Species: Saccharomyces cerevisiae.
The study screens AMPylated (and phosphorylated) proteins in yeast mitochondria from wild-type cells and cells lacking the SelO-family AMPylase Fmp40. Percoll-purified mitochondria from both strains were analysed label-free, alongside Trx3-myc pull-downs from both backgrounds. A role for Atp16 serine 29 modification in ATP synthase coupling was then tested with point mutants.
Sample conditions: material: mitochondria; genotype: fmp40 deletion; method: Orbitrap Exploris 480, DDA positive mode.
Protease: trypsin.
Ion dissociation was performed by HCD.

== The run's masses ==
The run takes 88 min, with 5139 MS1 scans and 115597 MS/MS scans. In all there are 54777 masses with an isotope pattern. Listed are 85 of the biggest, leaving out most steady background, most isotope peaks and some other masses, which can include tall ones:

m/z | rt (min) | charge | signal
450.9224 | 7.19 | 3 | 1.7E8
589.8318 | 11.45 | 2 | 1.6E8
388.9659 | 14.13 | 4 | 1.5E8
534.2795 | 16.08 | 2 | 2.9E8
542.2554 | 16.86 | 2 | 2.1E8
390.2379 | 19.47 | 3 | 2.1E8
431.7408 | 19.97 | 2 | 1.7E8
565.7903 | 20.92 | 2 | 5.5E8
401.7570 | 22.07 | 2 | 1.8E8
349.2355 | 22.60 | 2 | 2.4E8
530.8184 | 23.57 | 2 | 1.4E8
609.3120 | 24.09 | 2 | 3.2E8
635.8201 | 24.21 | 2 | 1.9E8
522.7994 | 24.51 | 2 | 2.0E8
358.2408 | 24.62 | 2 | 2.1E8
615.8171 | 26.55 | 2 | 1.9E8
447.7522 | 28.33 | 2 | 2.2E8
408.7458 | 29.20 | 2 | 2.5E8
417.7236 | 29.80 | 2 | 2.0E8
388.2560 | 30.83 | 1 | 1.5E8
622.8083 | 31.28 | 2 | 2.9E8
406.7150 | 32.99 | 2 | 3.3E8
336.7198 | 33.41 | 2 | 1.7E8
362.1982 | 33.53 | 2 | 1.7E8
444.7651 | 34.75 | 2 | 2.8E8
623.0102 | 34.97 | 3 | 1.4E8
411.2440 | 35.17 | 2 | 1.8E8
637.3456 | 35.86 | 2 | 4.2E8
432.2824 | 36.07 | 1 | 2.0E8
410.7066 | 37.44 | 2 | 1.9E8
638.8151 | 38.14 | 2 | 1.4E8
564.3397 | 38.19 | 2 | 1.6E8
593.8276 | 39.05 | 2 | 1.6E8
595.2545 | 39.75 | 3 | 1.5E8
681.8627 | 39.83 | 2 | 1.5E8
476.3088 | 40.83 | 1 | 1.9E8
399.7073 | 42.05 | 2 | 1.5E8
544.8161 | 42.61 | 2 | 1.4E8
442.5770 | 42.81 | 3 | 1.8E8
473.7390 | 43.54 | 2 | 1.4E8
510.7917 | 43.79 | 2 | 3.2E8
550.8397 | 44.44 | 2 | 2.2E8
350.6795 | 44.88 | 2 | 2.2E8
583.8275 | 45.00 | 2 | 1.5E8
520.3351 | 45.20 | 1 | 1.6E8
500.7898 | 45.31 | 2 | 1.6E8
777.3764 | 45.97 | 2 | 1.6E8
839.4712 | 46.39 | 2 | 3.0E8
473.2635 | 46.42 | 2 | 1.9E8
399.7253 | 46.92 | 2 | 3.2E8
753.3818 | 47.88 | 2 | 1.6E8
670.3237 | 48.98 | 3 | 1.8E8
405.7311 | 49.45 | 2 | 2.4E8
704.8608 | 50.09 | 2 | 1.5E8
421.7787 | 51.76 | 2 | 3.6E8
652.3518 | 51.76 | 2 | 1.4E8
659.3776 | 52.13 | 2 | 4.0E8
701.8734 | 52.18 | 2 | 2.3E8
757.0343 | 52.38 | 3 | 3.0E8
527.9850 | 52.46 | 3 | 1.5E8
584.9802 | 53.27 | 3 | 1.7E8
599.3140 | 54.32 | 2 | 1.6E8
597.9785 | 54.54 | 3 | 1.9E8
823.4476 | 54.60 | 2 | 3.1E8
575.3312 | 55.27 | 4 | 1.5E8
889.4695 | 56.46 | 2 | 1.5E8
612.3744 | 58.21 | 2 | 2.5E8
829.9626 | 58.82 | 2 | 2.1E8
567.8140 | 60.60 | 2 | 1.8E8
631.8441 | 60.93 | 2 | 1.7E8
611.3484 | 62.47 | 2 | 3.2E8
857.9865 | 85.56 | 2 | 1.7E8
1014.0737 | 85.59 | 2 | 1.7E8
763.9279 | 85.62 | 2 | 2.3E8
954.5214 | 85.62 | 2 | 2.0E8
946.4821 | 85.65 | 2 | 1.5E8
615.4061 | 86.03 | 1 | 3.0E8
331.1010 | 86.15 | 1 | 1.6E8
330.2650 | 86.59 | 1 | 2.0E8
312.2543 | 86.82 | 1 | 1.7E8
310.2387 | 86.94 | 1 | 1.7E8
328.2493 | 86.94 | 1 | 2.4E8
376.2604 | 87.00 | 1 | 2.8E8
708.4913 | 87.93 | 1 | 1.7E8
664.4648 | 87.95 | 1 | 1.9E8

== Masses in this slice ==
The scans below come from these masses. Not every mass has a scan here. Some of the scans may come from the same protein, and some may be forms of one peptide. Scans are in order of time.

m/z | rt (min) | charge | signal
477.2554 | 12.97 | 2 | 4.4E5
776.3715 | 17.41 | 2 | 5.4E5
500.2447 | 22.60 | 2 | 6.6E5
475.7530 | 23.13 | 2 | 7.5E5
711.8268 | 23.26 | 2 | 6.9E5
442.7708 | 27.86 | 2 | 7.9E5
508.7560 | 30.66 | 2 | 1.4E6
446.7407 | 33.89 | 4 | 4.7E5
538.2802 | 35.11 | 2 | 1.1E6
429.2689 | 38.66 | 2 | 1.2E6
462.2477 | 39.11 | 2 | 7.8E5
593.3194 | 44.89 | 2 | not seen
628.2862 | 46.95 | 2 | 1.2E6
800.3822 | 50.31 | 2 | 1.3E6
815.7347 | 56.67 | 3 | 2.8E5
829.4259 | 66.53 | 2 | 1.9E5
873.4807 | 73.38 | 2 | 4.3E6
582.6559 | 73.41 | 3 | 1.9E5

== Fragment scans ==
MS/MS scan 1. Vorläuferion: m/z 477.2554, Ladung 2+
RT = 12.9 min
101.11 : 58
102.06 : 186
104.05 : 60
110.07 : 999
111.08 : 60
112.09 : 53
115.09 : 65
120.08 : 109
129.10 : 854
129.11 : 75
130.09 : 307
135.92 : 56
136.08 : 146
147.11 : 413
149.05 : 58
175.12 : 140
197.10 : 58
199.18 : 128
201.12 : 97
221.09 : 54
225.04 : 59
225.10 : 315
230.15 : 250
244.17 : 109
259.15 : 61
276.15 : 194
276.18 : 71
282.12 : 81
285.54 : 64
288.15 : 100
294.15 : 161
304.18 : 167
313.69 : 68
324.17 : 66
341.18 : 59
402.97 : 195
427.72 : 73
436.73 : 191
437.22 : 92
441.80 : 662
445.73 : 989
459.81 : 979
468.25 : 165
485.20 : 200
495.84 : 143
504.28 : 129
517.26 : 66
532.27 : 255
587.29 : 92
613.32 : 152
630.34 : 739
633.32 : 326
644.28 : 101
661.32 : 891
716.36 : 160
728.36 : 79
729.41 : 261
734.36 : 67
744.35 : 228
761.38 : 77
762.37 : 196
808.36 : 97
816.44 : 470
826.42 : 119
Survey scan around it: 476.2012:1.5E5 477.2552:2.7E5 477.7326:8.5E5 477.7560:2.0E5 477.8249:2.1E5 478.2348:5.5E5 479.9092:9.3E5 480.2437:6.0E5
Annotation: 110.07 (immonium H), 630.34 (y6), 816.44 (y8), 225.10 (b2), 729.41 (y7), 468.25 (parent-H2O 2+), 613.32 (y6-NH3), 175.12 (y1), 288.15 (y2-H2O), 761.38 (b8-H2O), 129.11 (immonium R), 324.17 (b3), 104.05 (immonium M), 111.08 (immonium H isotope), 197.10 (a2), 112.09 (immonium R-NH3)
Call: HSVPLGGMR, 95%

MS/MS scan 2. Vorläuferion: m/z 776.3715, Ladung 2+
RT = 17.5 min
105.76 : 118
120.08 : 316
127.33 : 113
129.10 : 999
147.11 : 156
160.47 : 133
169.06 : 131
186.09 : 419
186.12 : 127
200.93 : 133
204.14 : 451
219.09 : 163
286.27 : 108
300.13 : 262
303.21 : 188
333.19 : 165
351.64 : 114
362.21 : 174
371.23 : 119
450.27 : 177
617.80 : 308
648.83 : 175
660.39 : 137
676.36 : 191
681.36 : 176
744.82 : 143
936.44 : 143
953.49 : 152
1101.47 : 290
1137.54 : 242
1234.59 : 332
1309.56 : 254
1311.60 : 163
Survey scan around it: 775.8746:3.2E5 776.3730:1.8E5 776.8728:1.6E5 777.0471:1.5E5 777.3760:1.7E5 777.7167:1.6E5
Annotation: 129.10 (y1-H2O), 204.14 (y2), 120.08 (immonium F), 1101.47 (b9), 1309.56 (y11), 303.21 (y3), 450.27 (y4), 147.11 (y1), 936.44 (y8), 186.12 (y2-H2O), 371.23 (b3)
Call: KIEEDQDQDFVGK with an M+1 precursor, 99%

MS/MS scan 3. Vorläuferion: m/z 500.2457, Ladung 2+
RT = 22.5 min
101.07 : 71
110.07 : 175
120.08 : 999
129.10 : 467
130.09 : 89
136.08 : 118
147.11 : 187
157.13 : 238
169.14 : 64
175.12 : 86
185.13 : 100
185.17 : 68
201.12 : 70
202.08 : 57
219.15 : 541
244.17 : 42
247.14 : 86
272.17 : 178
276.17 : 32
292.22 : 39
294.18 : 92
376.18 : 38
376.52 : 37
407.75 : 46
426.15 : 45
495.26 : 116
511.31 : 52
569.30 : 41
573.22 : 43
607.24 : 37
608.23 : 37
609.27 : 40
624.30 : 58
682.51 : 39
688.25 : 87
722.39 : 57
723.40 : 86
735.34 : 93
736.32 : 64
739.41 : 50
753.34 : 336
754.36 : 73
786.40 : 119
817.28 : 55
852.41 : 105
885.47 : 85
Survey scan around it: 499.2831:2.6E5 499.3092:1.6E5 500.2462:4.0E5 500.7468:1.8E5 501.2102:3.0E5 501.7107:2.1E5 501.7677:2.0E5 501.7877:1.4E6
Annotation: 120.08 (immonium F), 219.15 (a2), 129.10 (y1-H2O), 753.34 (y6), 147.11 (y1), 495.26 (y4), 852.41 (y7), 735.34 (y6-H2O), 294.18 (y2), 130.09 (y1-NH3), 247.14 (b2), 736.32 (y6-NH3), 624.30 (y5), 202.08 (internal-SN), 276.17 (y2-H2O)
Call: FVEESNFK, 99%

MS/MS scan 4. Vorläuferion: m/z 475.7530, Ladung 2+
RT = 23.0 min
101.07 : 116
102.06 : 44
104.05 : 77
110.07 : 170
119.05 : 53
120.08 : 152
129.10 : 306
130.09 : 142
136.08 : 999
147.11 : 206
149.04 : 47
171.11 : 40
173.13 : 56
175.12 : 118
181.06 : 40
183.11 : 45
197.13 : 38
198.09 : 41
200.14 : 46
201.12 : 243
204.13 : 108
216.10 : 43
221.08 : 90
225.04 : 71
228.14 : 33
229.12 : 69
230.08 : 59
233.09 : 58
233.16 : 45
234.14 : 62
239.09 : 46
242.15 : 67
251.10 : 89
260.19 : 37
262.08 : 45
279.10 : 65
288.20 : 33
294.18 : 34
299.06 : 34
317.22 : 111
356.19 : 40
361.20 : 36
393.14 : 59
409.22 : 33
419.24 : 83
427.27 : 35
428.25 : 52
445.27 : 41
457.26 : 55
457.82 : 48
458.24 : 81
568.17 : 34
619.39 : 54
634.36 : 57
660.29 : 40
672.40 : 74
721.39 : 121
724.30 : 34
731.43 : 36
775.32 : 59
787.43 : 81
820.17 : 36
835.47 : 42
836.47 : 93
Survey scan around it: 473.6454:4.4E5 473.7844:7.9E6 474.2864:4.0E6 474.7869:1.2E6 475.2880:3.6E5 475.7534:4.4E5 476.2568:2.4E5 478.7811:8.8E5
Annotation: 136.08 (immonium Y), 129.10 (y1-H2O), 147.11 (y1), 130.09 (y1-NH3), 101.07 (immonium Q), 317.22 (y3), 204.13 (y2), 251.10 (a2), 787.43 (y7), 672.40 (y6), 279.10 (b2), 393.14 (b3), 428.25 (y4-NH3), 445.27 (y4), 356.19 (internal-NIQ), 427.27 (y4-H2O)
Call: YDNIQIGK, 99%

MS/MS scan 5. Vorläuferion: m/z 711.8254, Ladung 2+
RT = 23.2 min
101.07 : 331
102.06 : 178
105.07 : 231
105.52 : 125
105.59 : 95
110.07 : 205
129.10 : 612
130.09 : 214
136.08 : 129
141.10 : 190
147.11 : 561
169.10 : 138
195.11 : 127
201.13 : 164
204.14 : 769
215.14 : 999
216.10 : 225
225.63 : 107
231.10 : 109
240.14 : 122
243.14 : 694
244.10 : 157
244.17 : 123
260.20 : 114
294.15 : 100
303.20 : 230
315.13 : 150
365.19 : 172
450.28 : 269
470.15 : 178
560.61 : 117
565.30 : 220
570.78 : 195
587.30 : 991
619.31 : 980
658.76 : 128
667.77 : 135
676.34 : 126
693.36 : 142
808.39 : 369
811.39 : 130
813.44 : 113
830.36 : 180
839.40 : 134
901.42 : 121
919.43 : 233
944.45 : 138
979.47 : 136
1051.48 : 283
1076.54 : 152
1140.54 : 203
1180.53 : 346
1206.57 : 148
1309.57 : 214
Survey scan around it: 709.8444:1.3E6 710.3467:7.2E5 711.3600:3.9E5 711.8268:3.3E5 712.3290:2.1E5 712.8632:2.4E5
Annotation: 215.14 (a2), 204.14 (y2), 243.14 (b2), 129.10 (y1-H2O), 147.11 (y1), 808.39 (y7), 1180.53 (y10), 101.07 (immonium Q), 1051.48 (y9), 450.28 (y4), 919.43 (y8-NH3), 303.20 (y3), 216.10 (internal-DQ-CO), 565.30 (y5), 1309.57 (y11), 130.09 (y1-NH3), 102.06 (immonium E), 244.10 (internal-DQ), 693.36 (y6), 676.34 (y6-NH3)
Call: IEEDQDQDFVGK, 99%

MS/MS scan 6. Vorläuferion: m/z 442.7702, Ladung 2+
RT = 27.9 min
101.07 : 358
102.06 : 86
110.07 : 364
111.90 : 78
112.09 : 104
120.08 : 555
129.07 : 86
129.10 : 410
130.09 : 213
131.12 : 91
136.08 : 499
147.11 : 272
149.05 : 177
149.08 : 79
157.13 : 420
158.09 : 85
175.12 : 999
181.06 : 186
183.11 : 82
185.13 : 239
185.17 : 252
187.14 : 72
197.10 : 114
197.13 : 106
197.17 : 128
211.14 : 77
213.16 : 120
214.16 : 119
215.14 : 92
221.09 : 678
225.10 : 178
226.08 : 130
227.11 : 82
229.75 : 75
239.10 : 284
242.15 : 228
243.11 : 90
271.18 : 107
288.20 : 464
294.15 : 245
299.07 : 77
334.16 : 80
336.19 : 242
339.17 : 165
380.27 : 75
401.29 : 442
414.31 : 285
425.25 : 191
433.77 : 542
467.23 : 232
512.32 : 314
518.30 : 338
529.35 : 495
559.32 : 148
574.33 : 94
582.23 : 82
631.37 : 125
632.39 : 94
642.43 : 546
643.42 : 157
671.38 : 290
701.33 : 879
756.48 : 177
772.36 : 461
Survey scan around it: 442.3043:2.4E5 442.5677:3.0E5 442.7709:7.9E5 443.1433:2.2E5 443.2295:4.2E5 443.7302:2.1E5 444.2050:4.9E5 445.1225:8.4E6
Annotation: 175.12 (y1), 642.43 (y5), 433.77 (parent-H2O 2+), 529.35 (y4), 288.20 (y2), 401.29 (y3), 101.07 (a1), 512.32 (y4-NH3), 467.23 (b4-NH3), 225.10 (b2-H2O), 756.48 (y6), 339.17 (b3-NH3), 226.08 (b2-NH3), 271.18 (y2-NH3), 112.09 (immonium R-NH3), 243.11 (b2), 158.09 (y1-NH3)
Call: QNLQIIR, 99%

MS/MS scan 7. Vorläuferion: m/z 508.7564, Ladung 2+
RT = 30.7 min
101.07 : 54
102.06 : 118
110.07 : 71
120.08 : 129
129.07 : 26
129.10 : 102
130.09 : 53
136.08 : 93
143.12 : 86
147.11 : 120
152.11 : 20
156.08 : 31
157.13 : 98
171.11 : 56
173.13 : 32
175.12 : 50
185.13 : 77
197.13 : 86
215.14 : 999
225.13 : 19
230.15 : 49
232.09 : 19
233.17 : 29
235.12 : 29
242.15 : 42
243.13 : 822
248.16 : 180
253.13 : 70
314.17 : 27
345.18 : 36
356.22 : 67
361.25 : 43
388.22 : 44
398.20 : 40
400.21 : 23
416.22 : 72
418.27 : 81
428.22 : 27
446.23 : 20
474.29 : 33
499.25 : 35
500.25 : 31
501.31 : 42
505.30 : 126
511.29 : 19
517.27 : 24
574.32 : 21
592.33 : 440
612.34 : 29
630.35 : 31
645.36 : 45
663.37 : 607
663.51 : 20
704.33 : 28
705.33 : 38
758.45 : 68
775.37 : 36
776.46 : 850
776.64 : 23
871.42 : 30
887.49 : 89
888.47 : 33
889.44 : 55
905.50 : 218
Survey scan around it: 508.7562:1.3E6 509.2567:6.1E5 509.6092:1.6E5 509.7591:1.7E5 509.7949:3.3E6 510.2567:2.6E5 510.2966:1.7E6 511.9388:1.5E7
Annotation: 147.11 (y1), 102.06 (immonium E), 129.10 (y1-H2O), 416.22 (b5), 110.07 (immonium H), 130.09 (y1-NH3), 388.22 (a5), 398.20 (b5-H2O), 499.25 (b6-H2O), 173.13 (a2), 500.25 (y4), 517.27 (b6)
Call: SLASGTESHK, 90%

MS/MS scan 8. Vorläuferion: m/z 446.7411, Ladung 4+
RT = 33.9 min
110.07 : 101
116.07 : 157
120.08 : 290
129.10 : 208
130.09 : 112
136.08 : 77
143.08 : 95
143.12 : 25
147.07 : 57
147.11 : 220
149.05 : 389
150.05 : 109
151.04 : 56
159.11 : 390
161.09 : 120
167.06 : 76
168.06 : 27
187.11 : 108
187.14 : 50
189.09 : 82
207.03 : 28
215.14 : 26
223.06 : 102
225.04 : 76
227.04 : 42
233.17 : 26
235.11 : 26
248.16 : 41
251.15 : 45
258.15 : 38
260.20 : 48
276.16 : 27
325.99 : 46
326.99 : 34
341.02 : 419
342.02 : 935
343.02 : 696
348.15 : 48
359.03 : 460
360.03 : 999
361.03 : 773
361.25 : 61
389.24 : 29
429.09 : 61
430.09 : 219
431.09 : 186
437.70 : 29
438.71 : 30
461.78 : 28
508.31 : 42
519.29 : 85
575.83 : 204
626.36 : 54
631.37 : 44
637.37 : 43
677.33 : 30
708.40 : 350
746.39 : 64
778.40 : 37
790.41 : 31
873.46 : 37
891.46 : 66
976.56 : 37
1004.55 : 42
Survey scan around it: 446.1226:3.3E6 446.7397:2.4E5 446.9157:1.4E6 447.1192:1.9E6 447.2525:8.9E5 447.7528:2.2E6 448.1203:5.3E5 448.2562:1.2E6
Annotation: 120.08 (immonium F), 147.11 (y1), 129.10 (y1-H2O), 130.09 (y1-NH3), 110.07 (immonium H), 746.39 (b14-NH3 2+), 251.15 (b2), 637.37 (y5), 258.15 (y2-H2O), 389.24 (y3), 276.16 (y2)
Call: LHSNVTAHSLSFTLEK, 90%

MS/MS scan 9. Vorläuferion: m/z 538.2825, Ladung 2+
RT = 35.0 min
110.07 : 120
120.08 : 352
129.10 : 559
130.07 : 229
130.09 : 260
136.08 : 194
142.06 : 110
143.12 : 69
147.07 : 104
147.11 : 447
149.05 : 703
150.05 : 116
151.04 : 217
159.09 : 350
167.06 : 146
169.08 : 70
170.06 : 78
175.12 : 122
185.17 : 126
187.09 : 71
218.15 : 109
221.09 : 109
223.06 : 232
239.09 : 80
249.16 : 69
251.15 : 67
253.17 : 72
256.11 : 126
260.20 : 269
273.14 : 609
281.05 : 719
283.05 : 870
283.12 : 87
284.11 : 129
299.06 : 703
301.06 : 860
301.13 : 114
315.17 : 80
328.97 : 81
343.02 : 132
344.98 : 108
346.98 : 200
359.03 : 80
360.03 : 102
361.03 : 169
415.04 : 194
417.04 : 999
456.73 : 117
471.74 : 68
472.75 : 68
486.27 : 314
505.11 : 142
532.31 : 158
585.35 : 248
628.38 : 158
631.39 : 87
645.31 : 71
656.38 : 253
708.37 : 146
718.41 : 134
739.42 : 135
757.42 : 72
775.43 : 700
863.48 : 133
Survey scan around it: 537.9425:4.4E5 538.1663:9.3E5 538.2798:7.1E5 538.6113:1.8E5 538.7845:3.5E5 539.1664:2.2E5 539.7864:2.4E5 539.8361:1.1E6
Annotation: 775.43 (y8), 273.14 (a2), 129.10 (y1-H2O), 147.11 (y1), 159.09 (immonium W), 130.09 (y1-NH3), 532.31 (y5), 718.41 (y7), 284.11 (b2-NH3), 301.13 (b2), 218.15 (y2), 283.12 (b2-H2O), 631.39 (y6), 315.17 (internal-SNL), 757.42 (y8-H2O), 472.75 (y9-NH3 2+)
Call: NWGSVSNLAK, 99%

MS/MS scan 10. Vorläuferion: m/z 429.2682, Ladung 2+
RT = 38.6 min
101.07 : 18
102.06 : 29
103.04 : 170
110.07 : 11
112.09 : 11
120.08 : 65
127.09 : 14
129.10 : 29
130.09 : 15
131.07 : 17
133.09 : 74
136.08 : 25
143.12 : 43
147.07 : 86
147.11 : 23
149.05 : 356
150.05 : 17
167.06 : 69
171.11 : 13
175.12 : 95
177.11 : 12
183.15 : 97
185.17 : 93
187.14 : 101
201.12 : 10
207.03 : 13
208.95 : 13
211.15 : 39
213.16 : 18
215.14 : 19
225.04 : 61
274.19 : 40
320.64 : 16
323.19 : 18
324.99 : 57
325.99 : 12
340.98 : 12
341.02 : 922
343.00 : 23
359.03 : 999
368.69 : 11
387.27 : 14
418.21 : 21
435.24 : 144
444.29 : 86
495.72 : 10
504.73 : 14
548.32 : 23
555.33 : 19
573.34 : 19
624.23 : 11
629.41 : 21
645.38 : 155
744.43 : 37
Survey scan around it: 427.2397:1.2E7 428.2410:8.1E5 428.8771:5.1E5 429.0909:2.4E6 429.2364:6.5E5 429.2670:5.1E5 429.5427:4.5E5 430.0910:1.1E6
Annotation: 645.38 (y5), 435.24 (y3), 175.12 (y1), 185.17 (a2), 136.08 (immonium Y), 548.32 (y4), 418.21 (y3-NH3), 213.16 (b2), 323.19 (y5 2+), 112.09 (immonium R-NH3)
Call: LVPLPYR, 90%

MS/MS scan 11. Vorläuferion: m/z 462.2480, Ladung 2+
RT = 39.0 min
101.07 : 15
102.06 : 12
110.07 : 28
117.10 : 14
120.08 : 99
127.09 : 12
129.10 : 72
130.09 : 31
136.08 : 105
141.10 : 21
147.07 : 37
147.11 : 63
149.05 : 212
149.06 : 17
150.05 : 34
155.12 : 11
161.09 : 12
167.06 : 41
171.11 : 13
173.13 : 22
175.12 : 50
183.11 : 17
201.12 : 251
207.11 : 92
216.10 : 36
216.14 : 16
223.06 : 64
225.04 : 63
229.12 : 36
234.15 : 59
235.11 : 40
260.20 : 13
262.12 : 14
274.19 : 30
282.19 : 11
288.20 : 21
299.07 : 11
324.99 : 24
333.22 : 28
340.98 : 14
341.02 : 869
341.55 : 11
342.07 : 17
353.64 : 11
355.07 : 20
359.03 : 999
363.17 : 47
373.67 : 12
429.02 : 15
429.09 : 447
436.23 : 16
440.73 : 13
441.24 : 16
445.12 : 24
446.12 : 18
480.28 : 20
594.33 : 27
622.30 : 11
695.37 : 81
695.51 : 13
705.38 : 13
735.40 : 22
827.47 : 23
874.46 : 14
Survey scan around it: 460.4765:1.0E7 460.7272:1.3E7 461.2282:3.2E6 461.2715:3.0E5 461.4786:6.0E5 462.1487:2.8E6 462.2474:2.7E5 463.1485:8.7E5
Annotation: 201.12 (a2), 120.08 (immonium F), 695.37 (y6), 129.10 (y1-H2O), 147.11 (y1), 234.15 (y2), 229.12 (b2), 130.09 (y1-NH3), 333.22 (y3), 594.33 (y5), 480.28 (y4), 216.14 (y2-H2O)
Call: DLTNFVSK, 99%

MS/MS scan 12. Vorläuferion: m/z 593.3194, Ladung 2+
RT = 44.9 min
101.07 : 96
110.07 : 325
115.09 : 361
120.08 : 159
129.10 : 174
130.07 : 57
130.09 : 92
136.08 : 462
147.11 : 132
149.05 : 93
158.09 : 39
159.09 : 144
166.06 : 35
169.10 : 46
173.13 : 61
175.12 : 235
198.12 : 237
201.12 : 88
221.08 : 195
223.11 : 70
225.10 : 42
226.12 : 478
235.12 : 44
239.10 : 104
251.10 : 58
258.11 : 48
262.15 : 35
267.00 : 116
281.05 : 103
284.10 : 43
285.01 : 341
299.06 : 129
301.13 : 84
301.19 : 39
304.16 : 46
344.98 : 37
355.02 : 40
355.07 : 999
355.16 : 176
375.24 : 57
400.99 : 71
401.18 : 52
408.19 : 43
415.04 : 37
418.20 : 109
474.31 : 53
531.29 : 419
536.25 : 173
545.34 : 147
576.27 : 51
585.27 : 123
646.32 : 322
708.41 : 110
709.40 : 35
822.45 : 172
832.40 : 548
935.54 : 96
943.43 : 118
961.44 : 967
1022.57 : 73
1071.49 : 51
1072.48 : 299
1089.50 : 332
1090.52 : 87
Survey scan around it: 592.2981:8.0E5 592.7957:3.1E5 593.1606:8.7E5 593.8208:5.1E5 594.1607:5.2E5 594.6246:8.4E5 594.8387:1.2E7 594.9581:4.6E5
Annotation: 136.08 (immonium Y), 175.12 (y1), 822.45 (y7), 545.34 (y5), 935.54 (y8), 1022.57 (y9), 223.11 (a2), 251.10 (b2), 375.24 (y3), 474.31 (y4), 158.09 (y1-NH3), 262.15 (y2)
Call: YSLNYAVISR, 99%

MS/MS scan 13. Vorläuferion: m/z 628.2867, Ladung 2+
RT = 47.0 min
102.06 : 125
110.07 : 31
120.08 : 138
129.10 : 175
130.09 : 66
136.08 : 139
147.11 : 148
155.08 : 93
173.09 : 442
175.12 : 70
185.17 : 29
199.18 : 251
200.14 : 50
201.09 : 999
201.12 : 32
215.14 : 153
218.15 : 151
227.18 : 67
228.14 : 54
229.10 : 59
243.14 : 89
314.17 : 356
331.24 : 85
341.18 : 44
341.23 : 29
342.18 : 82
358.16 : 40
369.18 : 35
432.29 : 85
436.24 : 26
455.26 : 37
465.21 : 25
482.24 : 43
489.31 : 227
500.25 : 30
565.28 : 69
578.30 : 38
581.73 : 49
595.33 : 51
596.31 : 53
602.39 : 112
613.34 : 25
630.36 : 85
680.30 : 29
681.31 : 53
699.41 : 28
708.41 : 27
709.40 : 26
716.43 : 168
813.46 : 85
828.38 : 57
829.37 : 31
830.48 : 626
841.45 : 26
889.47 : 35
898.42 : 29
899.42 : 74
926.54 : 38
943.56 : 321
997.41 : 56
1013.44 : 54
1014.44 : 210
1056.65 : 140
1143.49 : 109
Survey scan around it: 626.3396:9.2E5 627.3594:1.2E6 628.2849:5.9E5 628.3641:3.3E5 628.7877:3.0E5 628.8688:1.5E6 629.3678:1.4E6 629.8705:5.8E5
Annotation: 215.14 (a2), 120.08 (immonium F), 102.06 (immonium E), 243.14 (b2), 175.12 (y1), 565.28 (y4), 1013.44 (y8), 358.16 (b3), 898.42 (y7), 680.30 (y5)
Call: IEDAFDEFNR, 90%

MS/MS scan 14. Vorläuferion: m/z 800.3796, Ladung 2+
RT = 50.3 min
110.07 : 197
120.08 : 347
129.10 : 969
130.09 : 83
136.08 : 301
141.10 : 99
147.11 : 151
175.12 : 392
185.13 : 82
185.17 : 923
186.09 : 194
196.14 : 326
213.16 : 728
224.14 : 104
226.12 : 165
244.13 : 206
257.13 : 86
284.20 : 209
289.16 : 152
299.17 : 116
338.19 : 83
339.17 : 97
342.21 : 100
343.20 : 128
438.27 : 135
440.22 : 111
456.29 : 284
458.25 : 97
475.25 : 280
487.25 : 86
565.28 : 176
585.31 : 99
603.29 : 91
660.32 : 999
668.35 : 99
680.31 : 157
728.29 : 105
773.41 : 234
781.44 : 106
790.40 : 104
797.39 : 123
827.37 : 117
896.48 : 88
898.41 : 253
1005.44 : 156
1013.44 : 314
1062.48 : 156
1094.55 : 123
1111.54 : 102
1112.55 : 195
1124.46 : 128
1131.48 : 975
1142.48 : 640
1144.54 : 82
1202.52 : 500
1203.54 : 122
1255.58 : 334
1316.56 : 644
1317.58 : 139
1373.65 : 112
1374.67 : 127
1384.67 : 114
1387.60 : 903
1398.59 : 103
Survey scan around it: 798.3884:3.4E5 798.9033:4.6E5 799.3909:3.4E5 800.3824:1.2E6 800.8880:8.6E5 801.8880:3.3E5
Annotation: 1142.48 (y9), 175.12 (y1), 120.08 (immonium F), 1255.58 (y10), 1013.44 (y8), 456.29 (b4), 898.41 (y7), 565.28 (y4), 680.31 (y5), 289.16 (y2), 438.27 (b4-H2O), 343.20 (b3), 1124.46 (y9-H2O), 827.37 (y6), 790.40 (parent-H2O 2+), 1144.54 (b10-H2O)
Call: VDKIEDAFDEFNR with an M+2 precursor, 90%

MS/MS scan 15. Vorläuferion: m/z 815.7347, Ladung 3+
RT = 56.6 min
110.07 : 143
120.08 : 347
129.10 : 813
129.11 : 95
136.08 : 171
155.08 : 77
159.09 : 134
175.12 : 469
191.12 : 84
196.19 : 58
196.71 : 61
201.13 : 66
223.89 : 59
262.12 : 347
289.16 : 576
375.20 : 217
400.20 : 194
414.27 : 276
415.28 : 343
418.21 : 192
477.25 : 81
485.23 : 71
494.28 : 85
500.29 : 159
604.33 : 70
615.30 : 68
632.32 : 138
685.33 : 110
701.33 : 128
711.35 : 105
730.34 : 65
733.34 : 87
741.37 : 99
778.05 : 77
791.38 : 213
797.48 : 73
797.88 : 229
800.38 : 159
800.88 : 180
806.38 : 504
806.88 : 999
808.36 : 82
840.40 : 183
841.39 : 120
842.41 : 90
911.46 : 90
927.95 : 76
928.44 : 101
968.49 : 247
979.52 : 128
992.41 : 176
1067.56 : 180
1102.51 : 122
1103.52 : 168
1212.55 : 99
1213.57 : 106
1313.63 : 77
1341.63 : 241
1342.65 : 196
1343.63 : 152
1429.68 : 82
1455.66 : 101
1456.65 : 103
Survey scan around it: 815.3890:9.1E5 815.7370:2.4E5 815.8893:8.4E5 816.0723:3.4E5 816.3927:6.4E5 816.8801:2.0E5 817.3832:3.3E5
Annotation: 175.12 (y1), 120.08 (immonium F), 968.49 (y7), 840.40 (y6), 1067.56 (y8), 136.08 (immonium Y), 159.09 (immonium W), 1102.51 (y18 2+), 711.35 (y5), 928.44 (y15 2+ isotope), 741.37 (y11 2+), 129.11 (immonium R), 842.41 (y13 2+), 927.95 (y15 2+), 730.34 (b13-H2O 2+)
Call: IKDSFNGSDWEVVKEEMIYR, 90%

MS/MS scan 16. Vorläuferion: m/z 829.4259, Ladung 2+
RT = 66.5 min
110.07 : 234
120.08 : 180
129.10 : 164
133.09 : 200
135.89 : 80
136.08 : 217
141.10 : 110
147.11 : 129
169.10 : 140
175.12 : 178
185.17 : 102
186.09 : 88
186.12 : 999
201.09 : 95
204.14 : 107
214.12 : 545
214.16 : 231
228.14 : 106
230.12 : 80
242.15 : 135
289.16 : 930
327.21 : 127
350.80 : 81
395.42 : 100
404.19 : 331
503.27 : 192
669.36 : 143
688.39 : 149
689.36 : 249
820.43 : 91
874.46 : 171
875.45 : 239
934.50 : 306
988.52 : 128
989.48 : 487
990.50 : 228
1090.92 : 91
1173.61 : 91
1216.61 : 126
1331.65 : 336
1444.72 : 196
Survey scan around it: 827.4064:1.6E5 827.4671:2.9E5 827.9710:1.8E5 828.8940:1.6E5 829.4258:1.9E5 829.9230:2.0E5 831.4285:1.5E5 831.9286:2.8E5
Annotation: 186.12 (a2), 289.16 (y2), 214.12 (b2), 989.48 (y8), 1331.65 (y11), 404.19 (y3), 689.36 (y6), 875.45 (y7), 1444.72 (y12), 175.12 (y1), 669.36 (b6), 327.21 (b3), 1216.61 (y10), 228.14 (internal-NL)
Call: NVLDNLNWSVVN[Deamidated]NR, 95%

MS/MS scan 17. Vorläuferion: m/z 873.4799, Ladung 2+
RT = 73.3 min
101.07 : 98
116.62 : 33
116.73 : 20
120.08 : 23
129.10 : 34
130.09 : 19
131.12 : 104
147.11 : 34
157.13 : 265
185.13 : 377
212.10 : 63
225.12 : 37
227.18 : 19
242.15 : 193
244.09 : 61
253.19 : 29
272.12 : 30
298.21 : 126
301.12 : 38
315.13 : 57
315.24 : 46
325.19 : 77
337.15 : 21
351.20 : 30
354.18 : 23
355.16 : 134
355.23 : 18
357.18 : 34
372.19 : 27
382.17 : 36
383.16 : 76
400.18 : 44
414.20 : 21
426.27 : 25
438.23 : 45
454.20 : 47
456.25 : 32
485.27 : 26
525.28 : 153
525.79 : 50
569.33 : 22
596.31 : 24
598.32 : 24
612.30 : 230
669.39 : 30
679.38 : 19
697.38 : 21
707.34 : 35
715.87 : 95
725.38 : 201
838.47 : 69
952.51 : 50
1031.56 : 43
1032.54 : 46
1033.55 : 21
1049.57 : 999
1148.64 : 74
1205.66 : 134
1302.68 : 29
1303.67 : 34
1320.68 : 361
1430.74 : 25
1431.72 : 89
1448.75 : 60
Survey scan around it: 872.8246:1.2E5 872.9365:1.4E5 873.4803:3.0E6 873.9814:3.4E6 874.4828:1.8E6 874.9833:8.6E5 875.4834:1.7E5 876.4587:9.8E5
Annotation: 1049.57 (y10), 185.13 (b2), 1320.68 (y13), 157.13 (a2), 612.30 (y6), 725.38 (y7), 242.15 (internal-LQ), 1205.66 (y12), 298.21 (b3), 101.07 (immonium Q), 715.87 (y14-H2O 2+), 1431.72 (y14-NH3), 325.19 (internal-PNI), 1148.64 (y11), 838.47 (y8), 212.10 (internal-PN), 244.09 (internal-QN[Deamidated]), 1448.75 (y14), 952.51 (y9), 1032.54 (y10-NH3), 400.18 (internal-QN[Deamidated]GV), 1031.56 (y10-H2O), 301.12 (internal-QN[Deamidated]G), 147.11 (y1), 1303.67 (y13-NH3), 357.18 (internal-LQN[Deamidated]), 129.10 (y1-H2O), 272.12 (internal-N[Deamidated]GV), 351.20 (y3), 669.39 (a7), 1302.68 (y13-H2O), 1430.74 (y14-H2O), 426.27 (b4), 598.32 (b6), 120.08 (immonium F), 414.20 (internal-LQN[Deamidated]G), 697.38 (b7), 130.09 (y1-NH3), 227.18 (internal-LL), 679.38 (b7-H2O), 355.23 (internal-LLQ)
Call: ALLQN[Deamidated]GVPNILSSSGFK, 99%

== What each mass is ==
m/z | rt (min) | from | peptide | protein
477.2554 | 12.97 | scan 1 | HSVPLGGMR | FOL1
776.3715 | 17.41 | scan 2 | KIEEDQDQDFVGK with an M+1 precursor | YPL109C
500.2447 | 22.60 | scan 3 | FVEESNFK | FOL1
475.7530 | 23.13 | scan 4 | YDNIQIGK | YPL109C
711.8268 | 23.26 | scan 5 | IEEDQDQDFVGK | YPL109C
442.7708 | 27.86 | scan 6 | QNLQIIR | FOL1
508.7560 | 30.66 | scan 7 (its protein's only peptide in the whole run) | SLASGTESHK | CHS2 (rests on one peptide)
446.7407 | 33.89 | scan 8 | LHSNVTAHSLSFTLEK | YPL109C
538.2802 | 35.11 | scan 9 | NWGSVSNLAK | FOL1
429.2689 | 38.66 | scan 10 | LVPLPYR | FOL1
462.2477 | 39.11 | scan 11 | DLTNFVSK | FOL1
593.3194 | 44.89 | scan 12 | YSLNYAVISR | FOL1
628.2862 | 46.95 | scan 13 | IEDAFDEFNR | YPL109C
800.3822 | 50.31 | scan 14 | VDKIEDAFDEFNR with an M+2 precursor | YPL109C
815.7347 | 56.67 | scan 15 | IKDSFNGSDWEVVKEEMIYR | RSM26
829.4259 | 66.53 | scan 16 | NVLDNLNWSVVN[Deamidated]NR | RSM26
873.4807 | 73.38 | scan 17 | ALLQN[Deamidated]GVPNILSSSGFK | RSM26
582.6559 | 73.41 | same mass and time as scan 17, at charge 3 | ALLQN[Deamidated]GVPNILSSSGFK | RSM26

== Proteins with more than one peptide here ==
- Scans 1, 3, 6, 9, 10, 11 and 12: 7 peptides of Folic acid synthesis protein FOL1 (FOL1, P53848). These scans cover residues 13-21, 69-86, 89-98, 201-208, 467-473 and 726-732 of its 824 residues.
- Scans 2, 4, 5, 8, 13 and 14: 6 peptides of ABC1 family protein YPL109C, mitochondrial (YPL109C, Q02981). These scans cover residues 201-216, 223-235, 259-266 and 449-461 of its 657 residues.
- Scans 15, 16 and 17: 3 peptides of Small ribosomal subunit protein mS42 (RSM26, P47141). These scans cover residues 19-35, 123-142 and 246-259 of its 266 residues.